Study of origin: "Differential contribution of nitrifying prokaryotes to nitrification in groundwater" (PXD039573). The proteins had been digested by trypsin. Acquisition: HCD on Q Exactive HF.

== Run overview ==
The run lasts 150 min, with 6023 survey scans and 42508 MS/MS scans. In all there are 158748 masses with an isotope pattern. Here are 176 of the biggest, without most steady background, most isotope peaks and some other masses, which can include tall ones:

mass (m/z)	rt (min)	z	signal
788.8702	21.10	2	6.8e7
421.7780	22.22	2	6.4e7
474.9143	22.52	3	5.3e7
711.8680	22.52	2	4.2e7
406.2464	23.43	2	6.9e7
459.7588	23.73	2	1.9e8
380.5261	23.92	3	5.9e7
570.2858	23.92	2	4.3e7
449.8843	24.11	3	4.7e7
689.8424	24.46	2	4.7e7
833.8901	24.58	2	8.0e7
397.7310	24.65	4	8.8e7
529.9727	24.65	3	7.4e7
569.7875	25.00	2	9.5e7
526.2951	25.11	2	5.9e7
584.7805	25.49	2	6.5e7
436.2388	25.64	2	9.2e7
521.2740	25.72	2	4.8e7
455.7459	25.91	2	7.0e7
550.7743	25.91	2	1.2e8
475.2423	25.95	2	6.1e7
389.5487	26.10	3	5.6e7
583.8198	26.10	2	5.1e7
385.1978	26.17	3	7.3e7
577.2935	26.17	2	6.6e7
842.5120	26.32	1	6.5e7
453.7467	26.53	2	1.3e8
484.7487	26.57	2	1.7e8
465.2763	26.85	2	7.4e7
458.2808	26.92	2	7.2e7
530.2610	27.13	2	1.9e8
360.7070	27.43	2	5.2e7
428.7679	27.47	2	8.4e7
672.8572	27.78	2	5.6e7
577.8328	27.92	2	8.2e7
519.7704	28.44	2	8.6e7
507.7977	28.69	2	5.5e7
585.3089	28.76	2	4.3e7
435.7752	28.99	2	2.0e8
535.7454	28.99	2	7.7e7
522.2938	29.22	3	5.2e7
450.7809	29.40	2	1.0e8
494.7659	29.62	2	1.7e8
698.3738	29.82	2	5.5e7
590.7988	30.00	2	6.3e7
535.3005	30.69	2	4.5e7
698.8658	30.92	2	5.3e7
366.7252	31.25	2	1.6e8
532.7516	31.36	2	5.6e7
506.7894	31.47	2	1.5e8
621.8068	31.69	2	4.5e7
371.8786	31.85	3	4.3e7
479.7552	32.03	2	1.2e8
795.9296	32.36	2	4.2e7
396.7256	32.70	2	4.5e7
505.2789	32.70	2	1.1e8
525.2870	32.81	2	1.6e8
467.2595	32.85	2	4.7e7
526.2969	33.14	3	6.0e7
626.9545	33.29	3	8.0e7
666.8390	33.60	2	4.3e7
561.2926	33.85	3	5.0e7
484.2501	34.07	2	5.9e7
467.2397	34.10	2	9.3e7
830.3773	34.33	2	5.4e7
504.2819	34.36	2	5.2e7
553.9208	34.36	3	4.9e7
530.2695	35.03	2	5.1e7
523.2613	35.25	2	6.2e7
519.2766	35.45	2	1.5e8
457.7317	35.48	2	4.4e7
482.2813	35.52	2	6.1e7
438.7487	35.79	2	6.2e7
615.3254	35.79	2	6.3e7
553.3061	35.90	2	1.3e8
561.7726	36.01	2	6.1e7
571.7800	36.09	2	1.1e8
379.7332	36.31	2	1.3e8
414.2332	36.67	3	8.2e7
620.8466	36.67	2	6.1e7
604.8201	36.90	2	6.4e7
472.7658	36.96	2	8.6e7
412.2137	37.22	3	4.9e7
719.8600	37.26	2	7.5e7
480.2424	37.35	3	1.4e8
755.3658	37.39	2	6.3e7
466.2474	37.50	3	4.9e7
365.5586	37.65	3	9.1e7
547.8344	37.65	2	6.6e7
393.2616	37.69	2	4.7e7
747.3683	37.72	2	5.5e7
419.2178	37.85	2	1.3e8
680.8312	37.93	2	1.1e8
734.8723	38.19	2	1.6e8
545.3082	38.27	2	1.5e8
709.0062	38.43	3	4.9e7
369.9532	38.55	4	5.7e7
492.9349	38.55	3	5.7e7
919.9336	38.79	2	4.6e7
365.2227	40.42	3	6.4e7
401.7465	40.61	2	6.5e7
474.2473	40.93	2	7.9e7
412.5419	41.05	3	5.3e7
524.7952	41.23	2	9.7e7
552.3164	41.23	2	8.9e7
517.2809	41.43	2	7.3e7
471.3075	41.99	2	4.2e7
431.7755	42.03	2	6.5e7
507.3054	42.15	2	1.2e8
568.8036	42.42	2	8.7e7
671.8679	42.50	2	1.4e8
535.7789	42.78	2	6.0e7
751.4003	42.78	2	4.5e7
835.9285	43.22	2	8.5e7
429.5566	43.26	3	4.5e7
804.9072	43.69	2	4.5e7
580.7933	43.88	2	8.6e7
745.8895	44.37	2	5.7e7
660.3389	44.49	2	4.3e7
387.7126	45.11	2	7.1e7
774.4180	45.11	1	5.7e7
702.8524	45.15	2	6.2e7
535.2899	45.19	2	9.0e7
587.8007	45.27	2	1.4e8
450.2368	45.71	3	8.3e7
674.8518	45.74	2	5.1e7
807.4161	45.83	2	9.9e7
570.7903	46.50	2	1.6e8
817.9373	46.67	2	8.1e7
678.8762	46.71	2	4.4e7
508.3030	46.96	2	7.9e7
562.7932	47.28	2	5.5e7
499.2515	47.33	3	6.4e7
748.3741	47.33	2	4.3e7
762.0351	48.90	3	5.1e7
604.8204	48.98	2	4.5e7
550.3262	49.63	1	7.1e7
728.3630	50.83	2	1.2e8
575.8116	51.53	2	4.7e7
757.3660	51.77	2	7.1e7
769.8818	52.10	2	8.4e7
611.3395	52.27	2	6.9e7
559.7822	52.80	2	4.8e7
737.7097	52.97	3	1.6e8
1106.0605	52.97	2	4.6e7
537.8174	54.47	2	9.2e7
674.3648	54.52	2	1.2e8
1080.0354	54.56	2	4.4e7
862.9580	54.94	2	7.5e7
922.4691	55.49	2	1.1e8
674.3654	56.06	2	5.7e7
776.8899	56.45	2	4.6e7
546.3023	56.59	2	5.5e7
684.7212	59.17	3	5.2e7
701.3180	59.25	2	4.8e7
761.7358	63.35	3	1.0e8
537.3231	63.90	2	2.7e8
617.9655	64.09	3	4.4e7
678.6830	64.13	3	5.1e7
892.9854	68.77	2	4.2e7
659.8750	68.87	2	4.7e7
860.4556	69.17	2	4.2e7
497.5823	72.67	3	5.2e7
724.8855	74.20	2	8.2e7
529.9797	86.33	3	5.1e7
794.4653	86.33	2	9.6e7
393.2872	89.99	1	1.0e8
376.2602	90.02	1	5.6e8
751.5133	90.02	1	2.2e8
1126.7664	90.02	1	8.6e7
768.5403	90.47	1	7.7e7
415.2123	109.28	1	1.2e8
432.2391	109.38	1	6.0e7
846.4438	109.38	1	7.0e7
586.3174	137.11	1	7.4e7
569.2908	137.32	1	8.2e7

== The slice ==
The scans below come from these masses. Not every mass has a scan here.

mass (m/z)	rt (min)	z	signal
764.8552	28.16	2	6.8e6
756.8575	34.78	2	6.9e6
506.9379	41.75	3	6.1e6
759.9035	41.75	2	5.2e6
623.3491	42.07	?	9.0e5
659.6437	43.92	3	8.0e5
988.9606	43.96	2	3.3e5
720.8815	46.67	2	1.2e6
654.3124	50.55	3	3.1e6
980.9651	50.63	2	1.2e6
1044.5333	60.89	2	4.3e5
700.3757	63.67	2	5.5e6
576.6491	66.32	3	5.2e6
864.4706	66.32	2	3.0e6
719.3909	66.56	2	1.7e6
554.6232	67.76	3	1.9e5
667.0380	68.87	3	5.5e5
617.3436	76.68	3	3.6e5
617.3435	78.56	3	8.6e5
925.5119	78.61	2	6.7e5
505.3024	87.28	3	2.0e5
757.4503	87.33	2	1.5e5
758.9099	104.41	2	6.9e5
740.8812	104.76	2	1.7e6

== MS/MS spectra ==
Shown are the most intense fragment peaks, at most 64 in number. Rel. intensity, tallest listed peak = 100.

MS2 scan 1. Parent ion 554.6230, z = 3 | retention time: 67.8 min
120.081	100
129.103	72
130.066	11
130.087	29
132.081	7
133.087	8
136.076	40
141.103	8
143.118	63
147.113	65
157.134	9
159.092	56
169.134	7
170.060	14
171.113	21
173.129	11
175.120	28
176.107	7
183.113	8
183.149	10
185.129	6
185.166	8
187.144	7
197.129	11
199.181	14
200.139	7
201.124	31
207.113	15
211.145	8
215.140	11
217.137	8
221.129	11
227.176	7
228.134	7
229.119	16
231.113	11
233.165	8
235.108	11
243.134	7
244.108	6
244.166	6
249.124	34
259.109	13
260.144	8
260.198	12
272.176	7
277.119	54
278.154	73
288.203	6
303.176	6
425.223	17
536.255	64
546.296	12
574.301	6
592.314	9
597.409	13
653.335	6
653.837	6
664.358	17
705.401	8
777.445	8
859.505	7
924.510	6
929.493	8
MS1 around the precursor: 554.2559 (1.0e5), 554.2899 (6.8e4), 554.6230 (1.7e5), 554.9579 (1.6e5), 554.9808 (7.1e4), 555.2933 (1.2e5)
Call: AVWGTFASHISNMIK
How sure: confident
Peak assignments: 147.113 y1, 260.198 y2, 592.314 y5, 705.401 y6, 929.493 y8, 574.301 y10 2+, 653.335 y12 2+, 171.113 b2, 129.103 y1-H2O, 130.087 y1-NH3, 143.118 a2, 120.081 F immonium, 159.092 W immonium, 653.837 y12 2+ isotope

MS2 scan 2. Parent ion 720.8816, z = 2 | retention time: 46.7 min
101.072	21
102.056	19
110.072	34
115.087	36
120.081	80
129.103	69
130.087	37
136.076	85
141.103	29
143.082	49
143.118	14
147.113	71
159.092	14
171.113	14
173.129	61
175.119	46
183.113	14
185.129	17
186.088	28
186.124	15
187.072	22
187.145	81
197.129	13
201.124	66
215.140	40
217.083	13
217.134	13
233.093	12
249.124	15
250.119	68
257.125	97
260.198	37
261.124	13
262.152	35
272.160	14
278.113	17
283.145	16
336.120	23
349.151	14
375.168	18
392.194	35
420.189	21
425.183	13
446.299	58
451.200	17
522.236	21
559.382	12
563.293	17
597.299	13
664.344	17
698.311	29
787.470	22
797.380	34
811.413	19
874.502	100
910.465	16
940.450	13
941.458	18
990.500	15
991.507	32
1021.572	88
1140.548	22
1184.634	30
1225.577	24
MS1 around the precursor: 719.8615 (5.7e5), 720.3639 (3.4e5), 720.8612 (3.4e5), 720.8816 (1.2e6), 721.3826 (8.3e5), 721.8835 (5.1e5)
Call: AANYFSNNISVIK
How sure: confident
Peak assignments: 147.113 y1, 260.198 y2, 446.299 y4, 559.382 y5, 787.470 y7, 874.502 y8, 1021.572 y9, 1184.634 y10, 143.082 b2, 257.125 b3, 420.189 b4, 129.103 y1-H2O, 130.087 y1-NH3, 115.087 a2, 392.194 a4, 349.151 internal ANY, 425.183 internal NYF, 120.081 F immonium, 136.076 Y immonium

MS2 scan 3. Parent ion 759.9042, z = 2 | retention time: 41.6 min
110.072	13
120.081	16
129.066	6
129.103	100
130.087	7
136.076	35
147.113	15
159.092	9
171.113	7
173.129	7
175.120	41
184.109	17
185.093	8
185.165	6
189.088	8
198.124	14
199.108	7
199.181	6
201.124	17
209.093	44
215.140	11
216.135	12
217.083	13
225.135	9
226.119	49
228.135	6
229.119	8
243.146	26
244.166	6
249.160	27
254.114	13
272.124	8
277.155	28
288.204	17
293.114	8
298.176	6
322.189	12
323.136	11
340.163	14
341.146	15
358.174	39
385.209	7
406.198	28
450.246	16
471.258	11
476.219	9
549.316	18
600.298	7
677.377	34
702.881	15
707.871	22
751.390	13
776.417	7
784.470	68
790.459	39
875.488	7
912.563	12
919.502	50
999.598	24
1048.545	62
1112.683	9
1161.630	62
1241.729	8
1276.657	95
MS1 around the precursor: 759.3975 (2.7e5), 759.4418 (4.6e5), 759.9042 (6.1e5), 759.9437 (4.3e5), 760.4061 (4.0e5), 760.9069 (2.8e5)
Call: NKDLEEIQVQFR
How sure: confident
Peak assignments: 175.120 y1, 322.189 y2, 450.246 y3, 549.316 y4, 677.377 y5, 790.459 y6, 919.502 y7, 1048.545 y8, 1161.630 y9, 1276.657 y10, 702.881 y11 2+, 243.146 b2, 358.174 b3, 471.258 b4, 600.298 b5, 225.135 b2-H2O, 226.119 b2-NH3, 340.163 b3-H2O, 341.146 b3-NH3, 751.390 precursor-NH3 2+, 201.124 internal DL-CO, 228.135 internal QV, 229.119 internal DL, 120.081 F immonium

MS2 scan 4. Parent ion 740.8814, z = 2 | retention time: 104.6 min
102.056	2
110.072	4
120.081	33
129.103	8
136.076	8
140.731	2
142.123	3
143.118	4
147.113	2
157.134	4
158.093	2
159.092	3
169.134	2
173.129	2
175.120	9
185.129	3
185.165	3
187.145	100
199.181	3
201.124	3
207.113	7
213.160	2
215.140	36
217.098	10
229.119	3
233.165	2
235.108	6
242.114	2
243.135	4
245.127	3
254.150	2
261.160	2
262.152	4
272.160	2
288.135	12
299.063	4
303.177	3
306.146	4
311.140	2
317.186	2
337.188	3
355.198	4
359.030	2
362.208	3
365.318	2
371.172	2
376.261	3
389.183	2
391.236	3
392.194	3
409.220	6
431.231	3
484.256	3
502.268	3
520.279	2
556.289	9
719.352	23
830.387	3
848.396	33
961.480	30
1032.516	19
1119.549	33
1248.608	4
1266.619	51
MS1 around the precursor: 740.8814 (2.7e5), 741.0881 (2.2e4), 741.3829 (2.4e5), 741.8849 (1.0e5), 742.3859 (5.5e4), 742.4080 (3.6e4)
Call: none found

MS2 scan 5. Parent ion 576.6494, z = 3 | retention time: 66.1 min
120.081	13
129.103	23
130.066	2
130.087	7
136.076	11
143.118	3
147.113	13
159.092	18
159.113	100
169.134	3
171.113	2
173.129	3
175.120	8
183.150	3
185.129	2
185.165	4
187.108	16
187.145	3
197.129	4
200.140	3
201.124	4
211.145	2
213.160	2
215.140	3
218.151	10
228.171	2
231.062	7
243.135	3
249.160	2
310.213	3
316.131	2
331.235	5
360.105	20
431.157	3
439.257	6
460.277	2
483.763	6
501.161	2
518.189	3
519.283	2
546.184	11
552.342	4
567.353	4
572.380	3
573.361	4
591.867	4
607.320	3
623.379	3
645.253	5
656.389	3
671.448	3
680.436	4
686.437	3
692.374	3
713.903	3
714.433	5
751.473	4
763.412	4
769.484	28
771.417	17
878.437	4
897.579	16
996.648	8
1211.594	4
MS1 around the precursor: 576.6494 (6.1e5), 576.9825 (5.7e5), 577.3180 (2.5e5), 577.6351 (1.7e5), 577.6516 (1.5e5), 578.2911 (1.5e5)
Call: SVDDEWVKPVLELAK
How sure: confident
Peak assignments: 147.113 y1, 218.151 y2, 331.235 y3, 460.277 y4, 573.361 y5, 769.484 y7, 897.579 y8, 996.648 y9, 591.867 y10 2+, 656.389 y11 2+, 713.903 y12 2+, 771.417 y13 2+, 187.108 b2, 129.103 y1-H2O, 130.087 y1-NH3, 200.140 y2-H2O, 201.124 y2-NH3, 751.473 y7-H2O, 159.113 a2, 169.134 internal PV-CO, 185.129 internal LA, 185.165 internal VL-CO, 197.129 internal PV, 213.160 internal VL, 215.140 internal LE-CO, 228.171 internal VK, 231.062 internal DD, 243.135 internal LE, 310.213 internal PVL, 316.131 internal EW, 360.105 internal DDE, 431.157 internal DEW, 439.257 internal PVLE, 546.184 internal DDEW, 552.342 internal PVLEL, 623.379 internal PVLELA, 159.092 W immonium

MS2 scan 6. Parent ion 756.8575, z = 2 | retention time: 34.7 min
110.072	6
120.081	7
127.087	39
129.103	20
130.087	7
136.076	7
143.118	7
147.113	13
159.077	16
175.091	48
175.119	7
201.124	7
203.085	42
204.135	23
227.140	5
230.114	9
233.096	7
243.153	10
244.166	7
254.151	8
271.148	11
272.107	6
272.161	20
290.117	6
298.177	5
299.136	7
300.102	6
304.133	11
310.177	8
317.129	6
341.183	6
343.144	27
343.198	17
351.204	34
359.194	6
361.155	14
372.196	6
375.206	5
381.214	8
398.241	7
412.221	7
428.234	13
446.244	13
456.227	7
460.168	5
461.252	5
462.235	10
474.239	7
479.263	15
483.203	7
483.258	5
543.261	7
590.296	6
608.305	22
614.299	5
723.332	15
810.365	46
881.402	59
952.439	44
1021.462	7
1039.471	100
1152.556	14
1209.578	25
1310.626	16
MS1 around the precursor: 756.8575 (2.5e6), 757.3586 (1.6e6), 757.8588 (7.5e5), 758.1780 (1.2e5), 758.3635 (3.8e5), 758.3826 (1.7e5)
Call: not identified

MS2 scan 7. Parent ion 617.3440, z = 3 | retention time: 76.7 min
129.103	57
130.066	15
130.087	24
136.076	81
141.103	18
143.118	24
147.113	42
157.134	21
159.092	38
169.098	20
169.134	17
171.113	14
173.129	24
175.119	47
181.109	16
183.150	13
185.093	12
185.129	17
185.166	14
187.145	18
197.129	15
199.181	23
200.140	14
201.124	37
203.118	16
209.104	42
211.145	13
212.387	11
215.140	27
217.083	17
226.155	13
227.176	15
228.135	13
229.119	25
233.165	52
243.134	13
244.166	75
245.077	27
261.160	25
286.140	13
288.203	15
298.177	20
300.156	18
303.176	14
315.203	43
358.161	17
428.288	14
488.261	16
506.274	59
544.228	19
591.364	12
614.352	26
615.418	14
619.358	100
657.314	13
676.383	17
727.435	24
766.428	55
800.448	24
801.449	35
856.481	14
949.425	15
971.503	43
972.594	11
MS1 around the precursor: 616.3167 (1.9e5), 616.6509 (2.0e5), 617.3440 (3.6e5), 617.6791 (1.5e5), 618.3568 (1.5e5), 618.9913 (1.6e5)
Call: HAPSIIFLDEIDAIAPK
How sure: confident
Peak assignments: 147.113 y1, 244.166 y2, 315.203 y3, 428.288 y4, 614.352 y6, 727.435 y7, 856.481 y8, 971.503 y9, 209.104 b2, 506.274 b5, 619.358 b6, 766.428 b7, 129.103 y1-H2O, 130.087 y1-NH3, 226.155 y2-H2O, 298.177 y3-NH3, 488.261 b5-H2O, 181.109 a2, 591.364 a6, 300.156 internal IDA, 358.161 internal LDE

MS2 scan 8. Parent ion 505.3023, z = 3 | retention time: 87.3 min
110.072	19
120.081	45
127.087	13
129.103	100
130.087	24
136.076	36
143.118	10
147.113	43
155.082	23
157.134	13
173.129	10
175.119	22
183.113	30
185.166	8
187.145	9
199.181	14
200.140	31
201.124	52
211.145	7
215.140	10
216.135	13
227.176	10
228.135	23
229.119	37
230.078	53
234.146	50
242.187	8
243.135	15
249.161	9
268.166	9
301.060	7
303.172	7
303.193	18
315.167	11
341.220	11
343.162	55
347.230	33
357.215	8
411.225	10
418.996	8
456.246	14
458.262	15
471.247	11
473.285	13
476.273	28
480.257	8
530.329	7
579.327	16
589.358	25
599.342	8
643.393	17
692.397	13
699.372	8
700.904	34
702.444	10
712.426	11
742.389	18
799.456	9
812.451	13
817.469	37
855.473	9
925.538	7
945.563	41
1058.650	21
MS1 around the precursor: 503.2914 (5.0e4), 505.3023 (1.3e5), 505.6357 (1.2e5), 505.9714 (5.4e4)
Call: LDNLIKDILELSK
How sure: confident
Peak assignments: 147.113 y1, 234.146 y2, 347.230 y3, 476.273 y4, 589.358 y5, 702.444 y6, 817.469 y7, 945.563 y8, 473.285 y8 2+, 1058.650 y9, 643.393 y11 2+, 700.904 y12 2+, 229.119 b2, 343.162 b3, 456.246 b4, 812.451 b7, 925.538 b8, 129.103 y1-H2O, 130.087 y1-NH3, 216.135 y2-H2O, 458.262 y4-H2O, 799.456 y7-H2O, 692.397 y12-NH3 2+, 201.124 a2, 315.167 a3, 199.181 internal LI-CO, 200.140 internal NL-CO, 215.140 internal LE-CO, 227.176 internal LI, 228.135 internal NL, 230.078 internal DN, 242.187 internal IK, 243.135 internal LE, 341.220 internal NLI, 357.215 internal IKD, 471.247 internal DILE

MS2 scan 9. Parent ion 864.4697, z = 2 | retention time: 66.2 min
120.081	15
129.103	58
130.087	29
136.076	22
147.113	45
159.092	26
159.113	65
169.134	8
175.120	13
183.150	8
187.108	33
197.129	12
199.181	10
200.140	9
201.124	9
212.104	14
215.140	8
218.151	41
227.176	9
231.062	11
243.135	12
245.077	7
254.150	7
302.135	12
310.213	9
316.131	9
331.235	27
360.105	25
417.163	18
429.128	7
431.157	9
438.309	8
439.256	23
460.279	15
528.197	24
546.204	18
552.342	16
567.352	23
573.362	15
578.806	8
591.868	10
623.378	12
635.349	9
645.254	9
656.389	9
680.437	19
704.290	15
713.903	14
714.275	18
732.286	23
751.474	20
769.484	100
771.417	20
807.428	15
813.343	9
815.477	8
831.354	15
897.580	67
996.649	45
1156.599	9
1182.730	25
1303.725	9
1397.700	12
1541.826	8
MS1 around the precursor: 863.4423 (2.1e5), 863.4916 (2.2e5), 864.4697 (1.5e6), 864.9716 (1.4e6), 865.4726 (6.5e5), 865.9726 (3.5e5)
The same neutral mass as scan 5, in a different charge state and at about the same time. The peaks in common include scan 5's y5, y7, y8, y9, y10 2+, y11 2+, y12 2+ and y13 2+.
Call: SVDDEWVKPVLELAK
How sure: confident
Peak assignments: 147.113 y1, 218.151 y2, 331.235 y3, 460.279 y4, 573.362 y5, 769.484 y7, 897.580 y8, 996.649 y9, 1182.730 y10, 591.868 y10 2+, 656.389 y11 2+, 713.903 y12 2+, 1541.826 y13, 771.417 y13 2+, 187.108 b2, 302.135 b3, 417.163 b4, 546.204 b5, 732.286 b6, 831.354 b7, 1397.700 b12, 129.103 y1-H2O, 130.087 y1-NH3, 200.140 y2-H2O, 201.124 y2-NH3, 751.474 y7-H2O, 528.197 b5-H2O, 714.275 b6-H2O, 813.343 b7-H2O, 159.113 a2, 704.290 a6, 169.134 internal PV-CO, 197.129 internal PV, 215.140 internal LE-CO, 231.062 internal DD, 243.135 internal LE, 245.077 internal DE, 310.213 internal PVL, 316.131 internal EW, 360.105 internal DDE, 431.157 internal DEW, 438.309 internal KPVL, 439.256 internal PVLE, 552.342 internal PVLEL, 623.378 internal PVLELA, 159.092 W immonium

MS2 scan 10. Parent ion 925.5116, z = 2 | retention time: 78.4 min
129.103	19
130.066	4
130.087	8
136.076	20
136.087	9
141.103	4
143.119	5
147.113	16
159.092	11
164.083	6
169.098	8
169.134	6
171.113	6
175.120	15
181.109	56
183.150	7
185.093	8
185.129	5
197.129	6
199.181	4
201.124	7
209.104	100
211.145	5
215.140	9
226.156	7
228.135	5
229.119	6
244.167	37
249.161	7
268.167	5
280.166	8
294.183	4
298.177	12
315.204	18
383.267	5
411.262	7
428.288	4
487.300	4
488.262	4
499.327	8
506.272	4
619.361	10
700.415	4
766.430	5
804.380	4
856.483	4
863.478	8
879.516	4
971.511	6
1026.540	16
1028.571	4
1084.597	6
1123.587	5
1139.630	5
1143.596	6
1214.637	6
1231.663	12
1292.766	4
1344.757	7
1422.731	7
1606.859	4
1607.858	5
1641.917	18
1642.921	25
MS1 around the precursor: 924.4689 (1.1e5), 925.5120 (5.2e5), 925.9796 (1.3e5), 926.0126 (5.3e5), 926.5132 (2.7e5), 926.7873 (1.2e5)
Same neutral mass as scan 7, in a different charge state, but 2 min later. The peaks in common include scan 7's b6, b7, y1, y2, y3, y4, y8 and y9.
Call: HAPSIIFLDEIDAIAPK
How sure: confident
Peak assignments: 147.113 y1, 244.167 y2, 315.204 y3, 428.288 y4, 499.327 y5, 856.483 y8, 971.511 y9, 1084.597 y10, 1231.663 y11, 1344.757 y12, 1641.917 y15, 209.104 b2, 506.272 b5, 619.361 b6, 766.430 b7, 879.516 b8, 1123.587 b10, 1422.731 b13, 1606.859 b15, 129.103 y1-H2O, 130.087 y1-NH3, 226.156 y2-H2O, 298.177 y3-NH3, 411.262 y4-NH3, 1214.637 y11-NH3, 488.262 b5-H2O, 181.109 a2, 141.103 internal AP-CO, 169.098 internal AP, 185.093 internal PS, 185.129 internal AI, 201.124 internal SI, 229.119 internal LD, 1607.858 b15 isotope, 1642.921 y15 isotope

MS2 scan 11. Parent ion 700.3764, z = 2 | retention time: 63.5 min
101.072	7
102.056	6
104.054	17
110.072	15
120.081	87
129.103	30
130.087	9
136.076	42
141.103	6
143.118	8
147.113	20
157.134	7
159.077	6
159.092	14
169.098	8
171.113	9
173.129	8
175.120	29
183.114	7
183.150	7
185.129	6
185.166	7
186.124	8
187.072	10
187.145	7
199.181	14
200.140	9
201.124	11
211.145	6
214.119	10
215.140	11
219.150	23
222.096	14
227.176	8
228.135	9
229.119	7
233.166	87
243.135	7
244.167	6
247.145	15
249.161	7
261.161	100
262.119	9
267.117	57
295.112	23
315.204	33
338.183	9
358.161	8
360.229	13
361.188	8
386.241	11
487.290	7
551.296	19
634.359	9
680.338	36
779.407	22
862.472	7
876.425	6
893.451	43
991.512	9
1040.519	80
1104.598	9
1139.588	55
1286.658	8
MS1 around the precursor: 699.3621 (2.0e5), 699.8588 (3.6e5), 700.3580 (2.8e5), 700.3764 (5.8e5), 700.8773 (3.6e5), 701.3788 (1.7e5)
Call: IFVFNVENVYR
How sure: likely
Peak assignments: 175.120 y1, 338.183 y2, 551.296 y4, 680.338 y5, 779.407 y6, 893.451 y7, 1040.519 y8, 1139.588 y9, 1286.658 y10, 261.161 b2, 360.229 b3, 876.425 y7-NH3, 233.166 a2, 186.124 internal NV-CO, 201.124 internal VE-CO, 214.119 internal NV, 219.150 internal FV-CO, 229.119 internal VE, 247.145 internal FV, 262.119 internal FN, 361.188 internal VFN, 102.056 E immonium, 120.081 F immonium, 136.076 Y immonium

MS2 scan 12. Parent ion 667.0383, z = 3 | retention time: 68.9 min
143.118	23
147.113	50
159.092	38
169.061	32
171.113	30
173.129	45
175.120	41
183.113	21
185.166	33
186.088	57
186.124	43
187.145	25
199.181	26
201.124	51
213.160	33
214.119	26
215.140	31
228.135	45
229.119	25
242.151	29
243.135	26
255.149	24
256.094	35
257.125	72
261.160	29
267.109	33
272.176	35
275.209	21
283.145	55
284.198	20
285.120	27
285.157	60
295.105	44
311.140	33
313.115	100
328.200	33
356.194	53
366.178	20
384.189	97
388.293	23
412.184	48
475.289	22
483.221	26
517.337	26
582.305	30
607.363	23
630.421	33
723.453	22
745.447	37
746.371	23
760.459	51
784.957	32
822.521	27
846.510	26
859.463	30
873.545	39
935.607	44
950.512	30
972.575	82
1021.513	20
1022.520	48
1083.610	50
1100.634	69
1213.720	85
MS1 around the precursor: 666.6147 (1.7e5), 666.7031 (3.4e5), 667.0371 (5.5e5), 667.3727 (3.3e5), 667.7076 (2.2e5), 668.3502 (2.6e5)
Call: EGSGVAANVLQNLDIELKK via the M+1 peak
How sure: confident
Peak assignments: 147.113 y1, 275.209 y2, 388.293 y3, 517.337 y4, 630.421 y5, 745.447 y6, 972.575 y8, 1100.634 y9, 1213.720 y10, 607.363 y10 2+, 784.957 y14 2+, 1083.610 y9-NH3, 169.061 b2-H2O, 256.094 b3-H2O, 313.115 b4-H2O, 412.184 b5-H2O, 483.221 b6-H2O, 228.135 internal GVA, 242.151 internal VAA, 257.125 internal AAN, 285.157 internal ANV, 356.194 internal LQN

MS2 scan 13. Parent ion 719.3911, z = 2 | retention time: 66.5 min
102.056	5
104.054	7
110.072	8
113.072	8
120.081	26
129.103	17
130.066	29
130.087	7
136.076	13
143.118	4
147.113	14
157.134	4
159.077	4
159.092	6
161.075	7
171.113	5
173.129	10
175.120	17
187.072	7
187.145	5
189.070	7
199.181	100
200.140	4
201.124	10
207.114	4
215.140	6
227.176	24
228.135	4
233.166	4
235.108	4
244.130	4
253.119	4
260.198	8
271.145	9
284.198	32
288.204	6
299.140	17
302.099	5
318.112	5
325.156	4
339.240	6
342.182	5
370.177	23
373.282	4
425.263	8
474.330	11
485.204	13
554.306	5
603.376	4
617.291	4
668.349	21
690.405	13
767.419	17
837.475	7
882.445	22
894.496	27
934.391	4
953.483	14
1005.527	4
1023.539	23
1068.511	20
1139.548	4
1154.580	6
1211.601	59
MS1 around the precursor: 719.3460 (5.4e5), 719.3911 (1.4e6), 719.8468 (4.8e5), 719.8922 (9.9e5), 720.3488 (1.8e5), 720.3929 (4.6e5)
Call: LIGMEGFSETILK
How sure: likely
Not ruled out: LIGMEGFSETLLK - unlikely
Peak assignments (top candidate): 147.113 y1, 260.198 y2, 373.282 y3, 474.330 y4, 603.376 y5, 690.405 y6, 837.475 y7, 894.496 y8, 1023.539 y9, 1154.580 y10, 1211.601 y11, 227.176 b2, 284.198 b3, 129.103 y1-H2O, 130.087 y1-NH3, 1005.527 y9-H2O, 199.181 a2, 143.118 internal IG-CO, 159.077 internal EG-CO, 161.075 internal GM-CO, 171.113 internal IG, 187.072 internal EG, 187.145 internal TI-CO, 189.070 internal GM, 207.114 internal FS-CO, 215.140 internal TI, 235.108 internal FS, 318.112 internal GME, 102.056 E immonium, 104.054 M immonium, 120.081 F immonium

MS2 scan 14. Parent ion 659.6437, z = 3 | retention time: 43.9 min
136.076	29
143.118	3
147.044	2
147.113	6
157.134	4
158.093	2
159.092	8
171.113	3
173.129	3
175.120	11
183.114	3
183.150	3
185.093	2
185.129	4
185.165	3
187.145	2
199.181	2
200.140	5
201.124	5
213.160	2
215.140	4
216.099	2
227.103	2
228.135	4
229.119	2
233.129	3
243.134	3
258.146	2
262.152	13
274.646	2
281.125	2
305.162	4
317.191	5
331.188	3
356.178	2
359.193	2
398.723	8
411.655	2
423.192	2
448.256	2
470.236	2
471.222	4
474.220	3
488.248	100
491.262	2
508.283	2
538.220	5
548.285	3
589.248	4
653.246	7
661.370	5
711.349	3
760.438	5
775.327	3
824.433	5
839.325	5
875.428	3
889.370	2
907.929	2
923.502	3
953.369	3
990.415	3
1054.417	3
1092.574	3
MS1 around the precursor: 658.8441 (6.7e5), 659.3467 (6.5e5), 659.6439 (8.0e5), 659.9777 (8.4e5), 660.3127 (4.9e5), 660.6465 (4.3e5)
Call: none found

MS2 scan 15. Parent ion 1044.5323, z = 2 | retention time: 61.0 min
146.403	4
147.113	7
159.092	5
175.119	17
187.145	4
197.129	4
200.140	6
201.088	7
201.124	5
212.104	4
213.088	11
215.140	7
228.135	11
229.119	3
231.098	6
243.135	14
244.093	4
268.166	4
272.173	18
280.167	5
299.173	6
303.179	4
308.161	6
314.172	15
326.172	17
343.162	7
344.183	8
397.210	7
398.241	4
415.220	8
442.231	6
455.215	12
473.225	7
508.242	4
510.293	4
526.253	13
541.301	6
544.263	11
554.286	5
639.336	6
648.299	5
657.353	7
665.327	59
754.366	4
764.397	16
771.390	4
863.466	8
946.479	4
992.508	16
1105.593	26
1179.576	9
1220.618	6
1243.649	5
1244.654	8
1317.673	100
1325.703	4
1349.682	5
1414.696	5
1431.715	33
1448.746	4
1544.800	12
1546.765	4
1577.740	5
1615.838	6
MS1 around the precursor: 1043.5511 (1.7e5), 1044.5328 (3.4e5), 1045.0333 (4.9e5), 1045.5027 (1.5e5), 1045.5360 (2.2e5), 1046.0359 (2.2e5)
Call: ETLEALNPDIEVIPYTDR
How sure: likely
Not ruled out: ETLEALNPDVEVIPYTER - unlikely
Peak assignments (top candidate): 175.119 y1, 764.397 y6, 863.466 y7, 992.508 y8, 1105.593 y9, 1220.618 y10, 1317.673 y11, 1431.715 y12, 1544.800 y13, 1615.838 y14, 231.098 b2, 344.183 b3, 473.225 b4, 544.263 b5, 657.353 b6, 771.390 b7, 1414.696 y12-NH3, 213.088 b2-H2O, 326.172 b3-H2O, 455.215 b4-H2O, 526.253 b5-H2O, 639.336 b6-H2O, 754.366 b7-NH3, 187.145 internal TL-CO, 197.129 internal TL-H2O, 200.140 internal LN-CO, 201.088 internal EA, 201.124 internal DI-CO, 212.104 internal NP, 215.140 internal TL, 228.135 internal LN, 229.119 internal DI, 243.135 internal LE, 299.173 internal ALN, 314.172 internal LEA, 415.220 internal TLEA, 554.286 internal PDIEV

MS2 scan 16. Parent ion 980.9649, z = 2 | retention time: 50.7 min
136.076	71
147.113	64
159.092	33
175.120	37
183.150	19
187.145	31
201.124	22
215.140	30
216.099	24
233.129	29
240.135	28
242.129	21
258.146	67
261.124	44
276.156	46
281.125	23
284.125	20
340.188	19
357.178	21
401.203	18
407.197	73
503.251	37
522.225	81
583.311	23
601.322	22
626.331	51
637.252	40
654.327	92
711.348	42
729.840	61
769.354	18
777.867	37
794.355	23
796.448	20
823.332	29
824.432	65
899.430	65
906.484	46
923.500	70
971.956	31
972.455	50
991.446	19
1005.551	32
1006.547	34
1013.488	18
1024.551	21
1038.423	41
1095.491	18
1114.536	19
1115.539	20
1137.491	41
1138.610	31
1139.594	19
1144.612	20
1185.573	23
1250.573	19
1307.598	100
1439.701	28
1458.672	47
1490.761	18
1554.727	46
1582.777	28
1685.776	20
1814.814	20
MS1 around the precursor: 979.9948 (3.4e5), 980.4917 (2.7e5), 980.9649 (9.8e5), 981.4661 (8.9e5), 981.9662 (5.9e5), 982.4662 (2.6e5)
Call: unidentified

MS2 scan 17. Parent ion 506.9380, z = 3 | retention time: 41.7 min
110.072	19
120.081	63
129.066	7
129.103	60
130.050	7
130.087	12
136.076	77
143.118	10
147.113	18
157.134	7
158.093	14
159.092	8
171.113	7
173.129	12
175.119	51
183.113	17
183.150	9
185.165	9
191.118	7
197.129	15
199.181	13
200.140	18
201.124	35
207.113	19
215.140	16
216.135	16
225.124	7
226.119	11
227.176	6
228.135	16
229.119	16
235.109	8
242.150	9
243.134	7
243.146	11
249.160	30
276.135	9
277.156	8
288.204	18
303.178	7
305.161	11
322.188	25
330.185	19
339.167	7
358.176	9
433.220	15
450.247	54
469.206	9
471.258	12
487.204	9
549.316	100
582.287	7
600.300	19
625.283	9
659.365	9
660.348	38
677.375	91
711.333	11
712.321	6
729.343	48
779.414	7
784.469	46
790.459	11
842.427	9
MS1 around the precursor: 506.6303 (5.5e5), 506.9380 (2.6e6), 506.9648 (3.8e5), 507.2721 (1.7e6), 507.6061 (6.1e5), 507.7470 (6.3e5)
Same neutral mass as scan 3, in a different charge state and at about the same time. Shared peaks include scan 3's b4, b5, y1, y2, y3, y4, y5 and y6.
Call: NKDLEEIQVQFR
How sure: confident
Peak assignments: 175.119 y1, 322.188 y2, 450.247 y3, 549.316 y4, 677.375 y5, 790.459 y6, 243.146 b2, 358.176 b3, 471.258 b4, 600.300 b5, 729.343 b6, 842.427 b7, 158.093 y1-NH3, 305.161 y2-NH3, 433.220 y3-NH3, 660.348 y5-NH3, 226.119 b2-NH3, 582.287 b5-H2O, 711.333 b6-H2O, 712.321 b6-NH3, 200.140 internal QV-CO, 201.124 internal DL-CO, 215.140 internal LE-CO, 225.124 internal LE-H2O, 228.135 internal QV, 229.119 internal DL, 242.150 internal IQ, 243.134 internal LE, 276.135 internal QF, 487.204 internal DLEE, 120.081 F immonium

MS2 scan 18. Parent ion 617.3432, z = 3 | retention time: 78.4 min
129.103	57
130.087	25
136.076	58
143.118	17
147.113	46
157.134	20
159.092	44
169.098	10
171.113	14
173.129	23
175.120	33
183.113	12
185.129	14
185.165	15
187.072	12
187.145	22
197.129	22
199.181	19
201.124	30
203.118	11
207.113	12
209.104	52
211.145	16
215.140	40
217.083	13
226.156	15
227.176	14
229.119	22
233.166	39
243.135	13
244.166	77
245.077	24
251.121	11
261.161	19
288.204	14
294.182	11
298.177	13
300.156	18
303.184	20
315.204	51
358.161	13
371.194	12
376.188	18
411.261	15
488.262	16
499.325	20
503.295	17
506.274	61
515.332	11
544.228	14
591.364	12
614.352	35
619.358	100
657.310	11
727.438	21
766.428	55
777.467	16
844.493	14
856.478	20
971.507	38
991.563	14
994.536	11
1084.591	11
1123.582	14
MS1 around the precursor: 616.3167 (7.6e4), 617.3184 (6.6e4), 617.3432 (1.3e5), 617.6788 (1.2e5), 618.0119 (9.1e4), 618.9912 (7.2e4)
Same neutral mass as scan 10, at another charge and at about the same time. Recurring here: that scan's b10, y1, y2, y3, y5, y8, y9 and y10.
Call: HAPSIIFLDEIDAIAPK
How sure: confident
Peak assignments: 147.113 y1, 244.166 y2, 315.204 y3, 499.325 y5, 614.352 y6, 727.438 y7, 856.478 y8, 971.507 y9, 1084.591 y10, 209.104 b2, 506.274 b5, 619.358 b6, 766.428 b7, 994.536 b9, 1123.582 b10, 129.103 y1-H2O, 130.087 y1-NH3, 226.156 y2-H2O, 298.177 y3-NH3, 411.261 y4-NH3, 488.262 b5-H2O, 591.364 a6, 157.134 internal AI-CO, 169.098 internal AP, 173.129 internal SI-CO, 183.113 internal SI-H2O, 185.129 internal AI, 187.072 internal DA, 199.181 internal II-CO, 201.124 internal SI, 215.140 internal EI-CO, 217.083 internal DE-CO, 227.176 internal II, 229.119 internal LD, 233.166 internal IF-CO, 243.135 internal EI, 245.077 internal DE, 261.161 internal IF, 300.156 internal IDA, 358.161 internal LDE, 371.194 internal DAIA, 376.188 internal FLD

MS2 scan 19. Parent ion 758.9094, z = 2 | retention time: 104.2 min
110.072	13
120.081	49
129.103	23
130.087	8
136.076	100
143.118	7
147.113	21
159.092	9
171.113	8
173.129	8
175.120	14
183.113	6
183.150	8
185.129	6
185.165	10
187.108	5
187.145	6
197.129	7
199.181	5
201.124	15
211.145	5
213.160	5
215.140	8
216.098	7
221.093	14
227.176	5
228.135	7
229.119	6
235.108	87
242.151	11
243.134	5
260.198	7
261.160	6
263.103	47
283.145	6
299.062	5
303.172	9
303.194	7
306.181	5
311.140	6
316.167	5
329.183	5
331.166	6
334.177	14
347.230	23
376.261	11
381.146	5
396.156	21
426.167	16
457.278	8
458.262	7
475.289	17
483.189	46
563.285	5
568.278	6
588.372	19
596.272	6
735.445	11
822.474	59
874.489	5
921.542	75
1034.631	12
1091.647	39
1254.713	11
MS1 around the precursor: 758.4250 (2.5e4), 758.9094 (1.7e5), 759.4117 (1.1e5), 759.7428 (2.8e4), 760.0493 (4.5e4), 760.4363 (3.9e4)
Call: DFYGIVSFLQSLK
How sure: confident
Peak assignments: 147.113 y1, 260.198 y2, 347.230 y3, 475.289 y4, 588.372 y5, 735.445 y6, 822.474 y7, 921.542 y8, 1034.631 y9, 1091.647 y10, 1254.713 y11, 263.103 b2, 426.167 b3, 483.189 b4, 596.272 b5, 129.103 y1-H2O, 130.087 y1-NH3, 457.278 y4-H2O, 458.262 y4-NH3, 235.108 a2, 568.278 a5, 143.118 internal GI-CO, 171.113 internal GI, 173.129 internal SL-CO, 183.113 internal SL-H2O, 185.165 internal IV-CO, 187.108 internal VS, 201.124 internal SL, 213.160 internal IV, 216.098 internal QS, 221.093 internal YG, 242.151 internal LQ, 261.160 internal FL, 283.145 internal FY-CO, 311.140 internal FY, 329.183 internal LQS, 334.177 internal YGI, 120.081 F immonium, 136.076 Y immonium

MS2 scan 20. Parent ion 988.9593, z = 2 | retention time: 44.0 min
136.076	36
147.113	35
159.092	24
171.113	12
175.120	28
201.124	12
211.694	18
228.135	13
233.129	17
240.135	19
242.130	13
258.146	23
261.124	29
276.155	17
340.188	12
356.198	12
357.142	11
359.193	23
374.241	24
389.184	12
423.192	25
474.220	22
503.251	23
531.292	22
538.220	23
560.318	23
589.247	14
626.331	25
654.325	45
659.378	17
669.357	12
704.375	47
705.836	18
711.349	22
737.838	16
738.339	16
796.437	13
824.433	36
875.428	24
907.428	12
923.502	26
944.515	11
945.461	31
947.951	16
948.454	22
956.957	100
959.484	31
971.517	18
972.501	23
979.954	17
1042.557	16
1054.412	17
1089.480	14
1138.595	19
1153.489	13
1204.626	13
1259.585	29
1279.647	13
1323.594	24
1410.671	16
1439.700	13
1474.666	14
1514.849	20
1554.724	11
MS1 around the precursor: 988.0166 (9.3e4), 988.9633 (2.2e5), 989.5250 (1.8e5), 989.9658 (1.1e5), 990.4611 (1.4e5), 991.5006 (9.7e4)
Call: no confident match

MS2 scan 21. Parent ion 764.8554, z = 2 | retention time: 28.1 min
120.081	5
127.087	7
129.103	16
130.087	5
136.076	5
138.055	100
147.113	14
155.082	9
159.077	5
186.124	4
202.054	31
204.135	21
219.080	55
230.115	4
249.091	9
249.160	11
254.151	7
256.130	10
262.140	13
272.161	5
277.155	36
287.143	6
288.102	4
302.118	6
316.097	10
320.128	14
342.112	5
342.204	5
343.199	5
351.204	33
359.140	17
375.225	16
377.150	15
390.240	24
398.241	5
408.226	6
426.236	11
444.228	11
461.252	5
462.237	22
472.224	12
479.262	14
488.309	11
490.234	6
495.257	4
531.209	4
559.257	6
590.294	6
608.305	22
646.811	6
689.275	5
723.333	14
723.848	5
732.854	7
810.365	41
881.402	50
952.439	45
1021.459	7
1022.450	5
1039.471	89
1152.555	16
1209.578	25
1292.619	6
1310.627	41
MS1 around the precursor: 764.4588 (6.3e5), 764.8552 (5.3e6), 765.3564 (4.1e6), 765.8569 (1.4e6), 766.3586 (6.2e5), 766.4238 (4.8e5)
Call: not identified

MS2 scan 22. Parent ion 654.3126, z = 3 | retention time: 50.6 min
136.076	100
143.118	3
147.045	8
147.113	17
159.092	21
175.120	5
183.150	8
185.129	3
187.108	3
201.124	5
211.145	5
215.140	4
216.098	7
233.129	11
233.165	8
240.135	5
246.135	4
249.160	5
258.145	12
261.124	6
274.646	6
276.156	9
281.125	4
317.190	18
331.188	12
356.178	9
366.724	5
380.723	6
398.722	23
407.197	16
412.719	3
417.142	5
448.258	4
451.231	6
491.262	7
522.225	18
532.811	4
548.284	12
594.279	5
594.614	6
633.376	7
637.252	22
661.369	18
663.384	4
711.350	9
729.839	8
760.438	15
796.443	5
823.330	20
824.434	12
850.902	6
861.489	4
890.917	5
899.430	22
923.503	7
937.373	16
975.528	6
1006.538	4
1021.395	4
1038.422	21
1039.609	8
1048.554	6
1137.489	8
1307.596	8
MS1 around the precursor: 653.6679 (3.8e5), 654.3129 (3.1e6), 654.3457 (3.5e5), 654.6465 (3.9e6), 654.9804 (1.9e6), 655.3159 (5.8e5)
Call: not identified

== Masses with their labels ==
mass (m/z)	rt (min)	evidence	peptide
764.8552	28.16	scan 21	unassigned
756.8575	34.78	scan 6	unassigned
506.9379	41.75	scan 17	NKDLEEIQVQFR
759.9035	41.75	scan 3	NKDLEEIQVQFR
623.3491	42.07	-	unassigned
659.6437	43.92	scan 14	unassigned
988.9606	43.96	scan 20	unassigned
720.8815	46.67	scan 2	AANYFSNNISVIK
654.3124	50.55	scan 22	unassigned
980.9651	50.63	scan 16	unassigned
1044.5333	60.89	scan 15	ETLEALNPDIEVIPYTDR (uncertain)
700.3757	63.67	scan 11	IFVFNVENVYR (uncertain)
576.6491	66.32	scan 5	SVDDEWVKPVLELAK
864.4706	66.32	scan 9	SVDDEWVKPVLELAK
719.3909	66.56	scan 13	LIGMEGFSETILK (I or L uncertain)
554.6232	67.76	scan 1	AVWGTFASHISNMIK
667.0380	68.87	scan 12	EGSGVAANVLQNLDIELKK via the M+1 peak
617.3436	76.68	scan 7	HAPSIIFLDEIDAIAPK
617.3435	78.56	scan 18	HAPSIIFLDEIDAIAPK
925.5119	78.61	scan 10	HAPSIIFLDEIDAIAPK
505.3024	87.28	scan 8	LDNLIKDILELSK
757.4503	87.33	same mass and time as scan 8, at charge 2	LDNLIKDILELSK
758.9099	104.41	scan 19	DFYGIVSFLQSLK
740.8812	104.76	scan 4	unassigned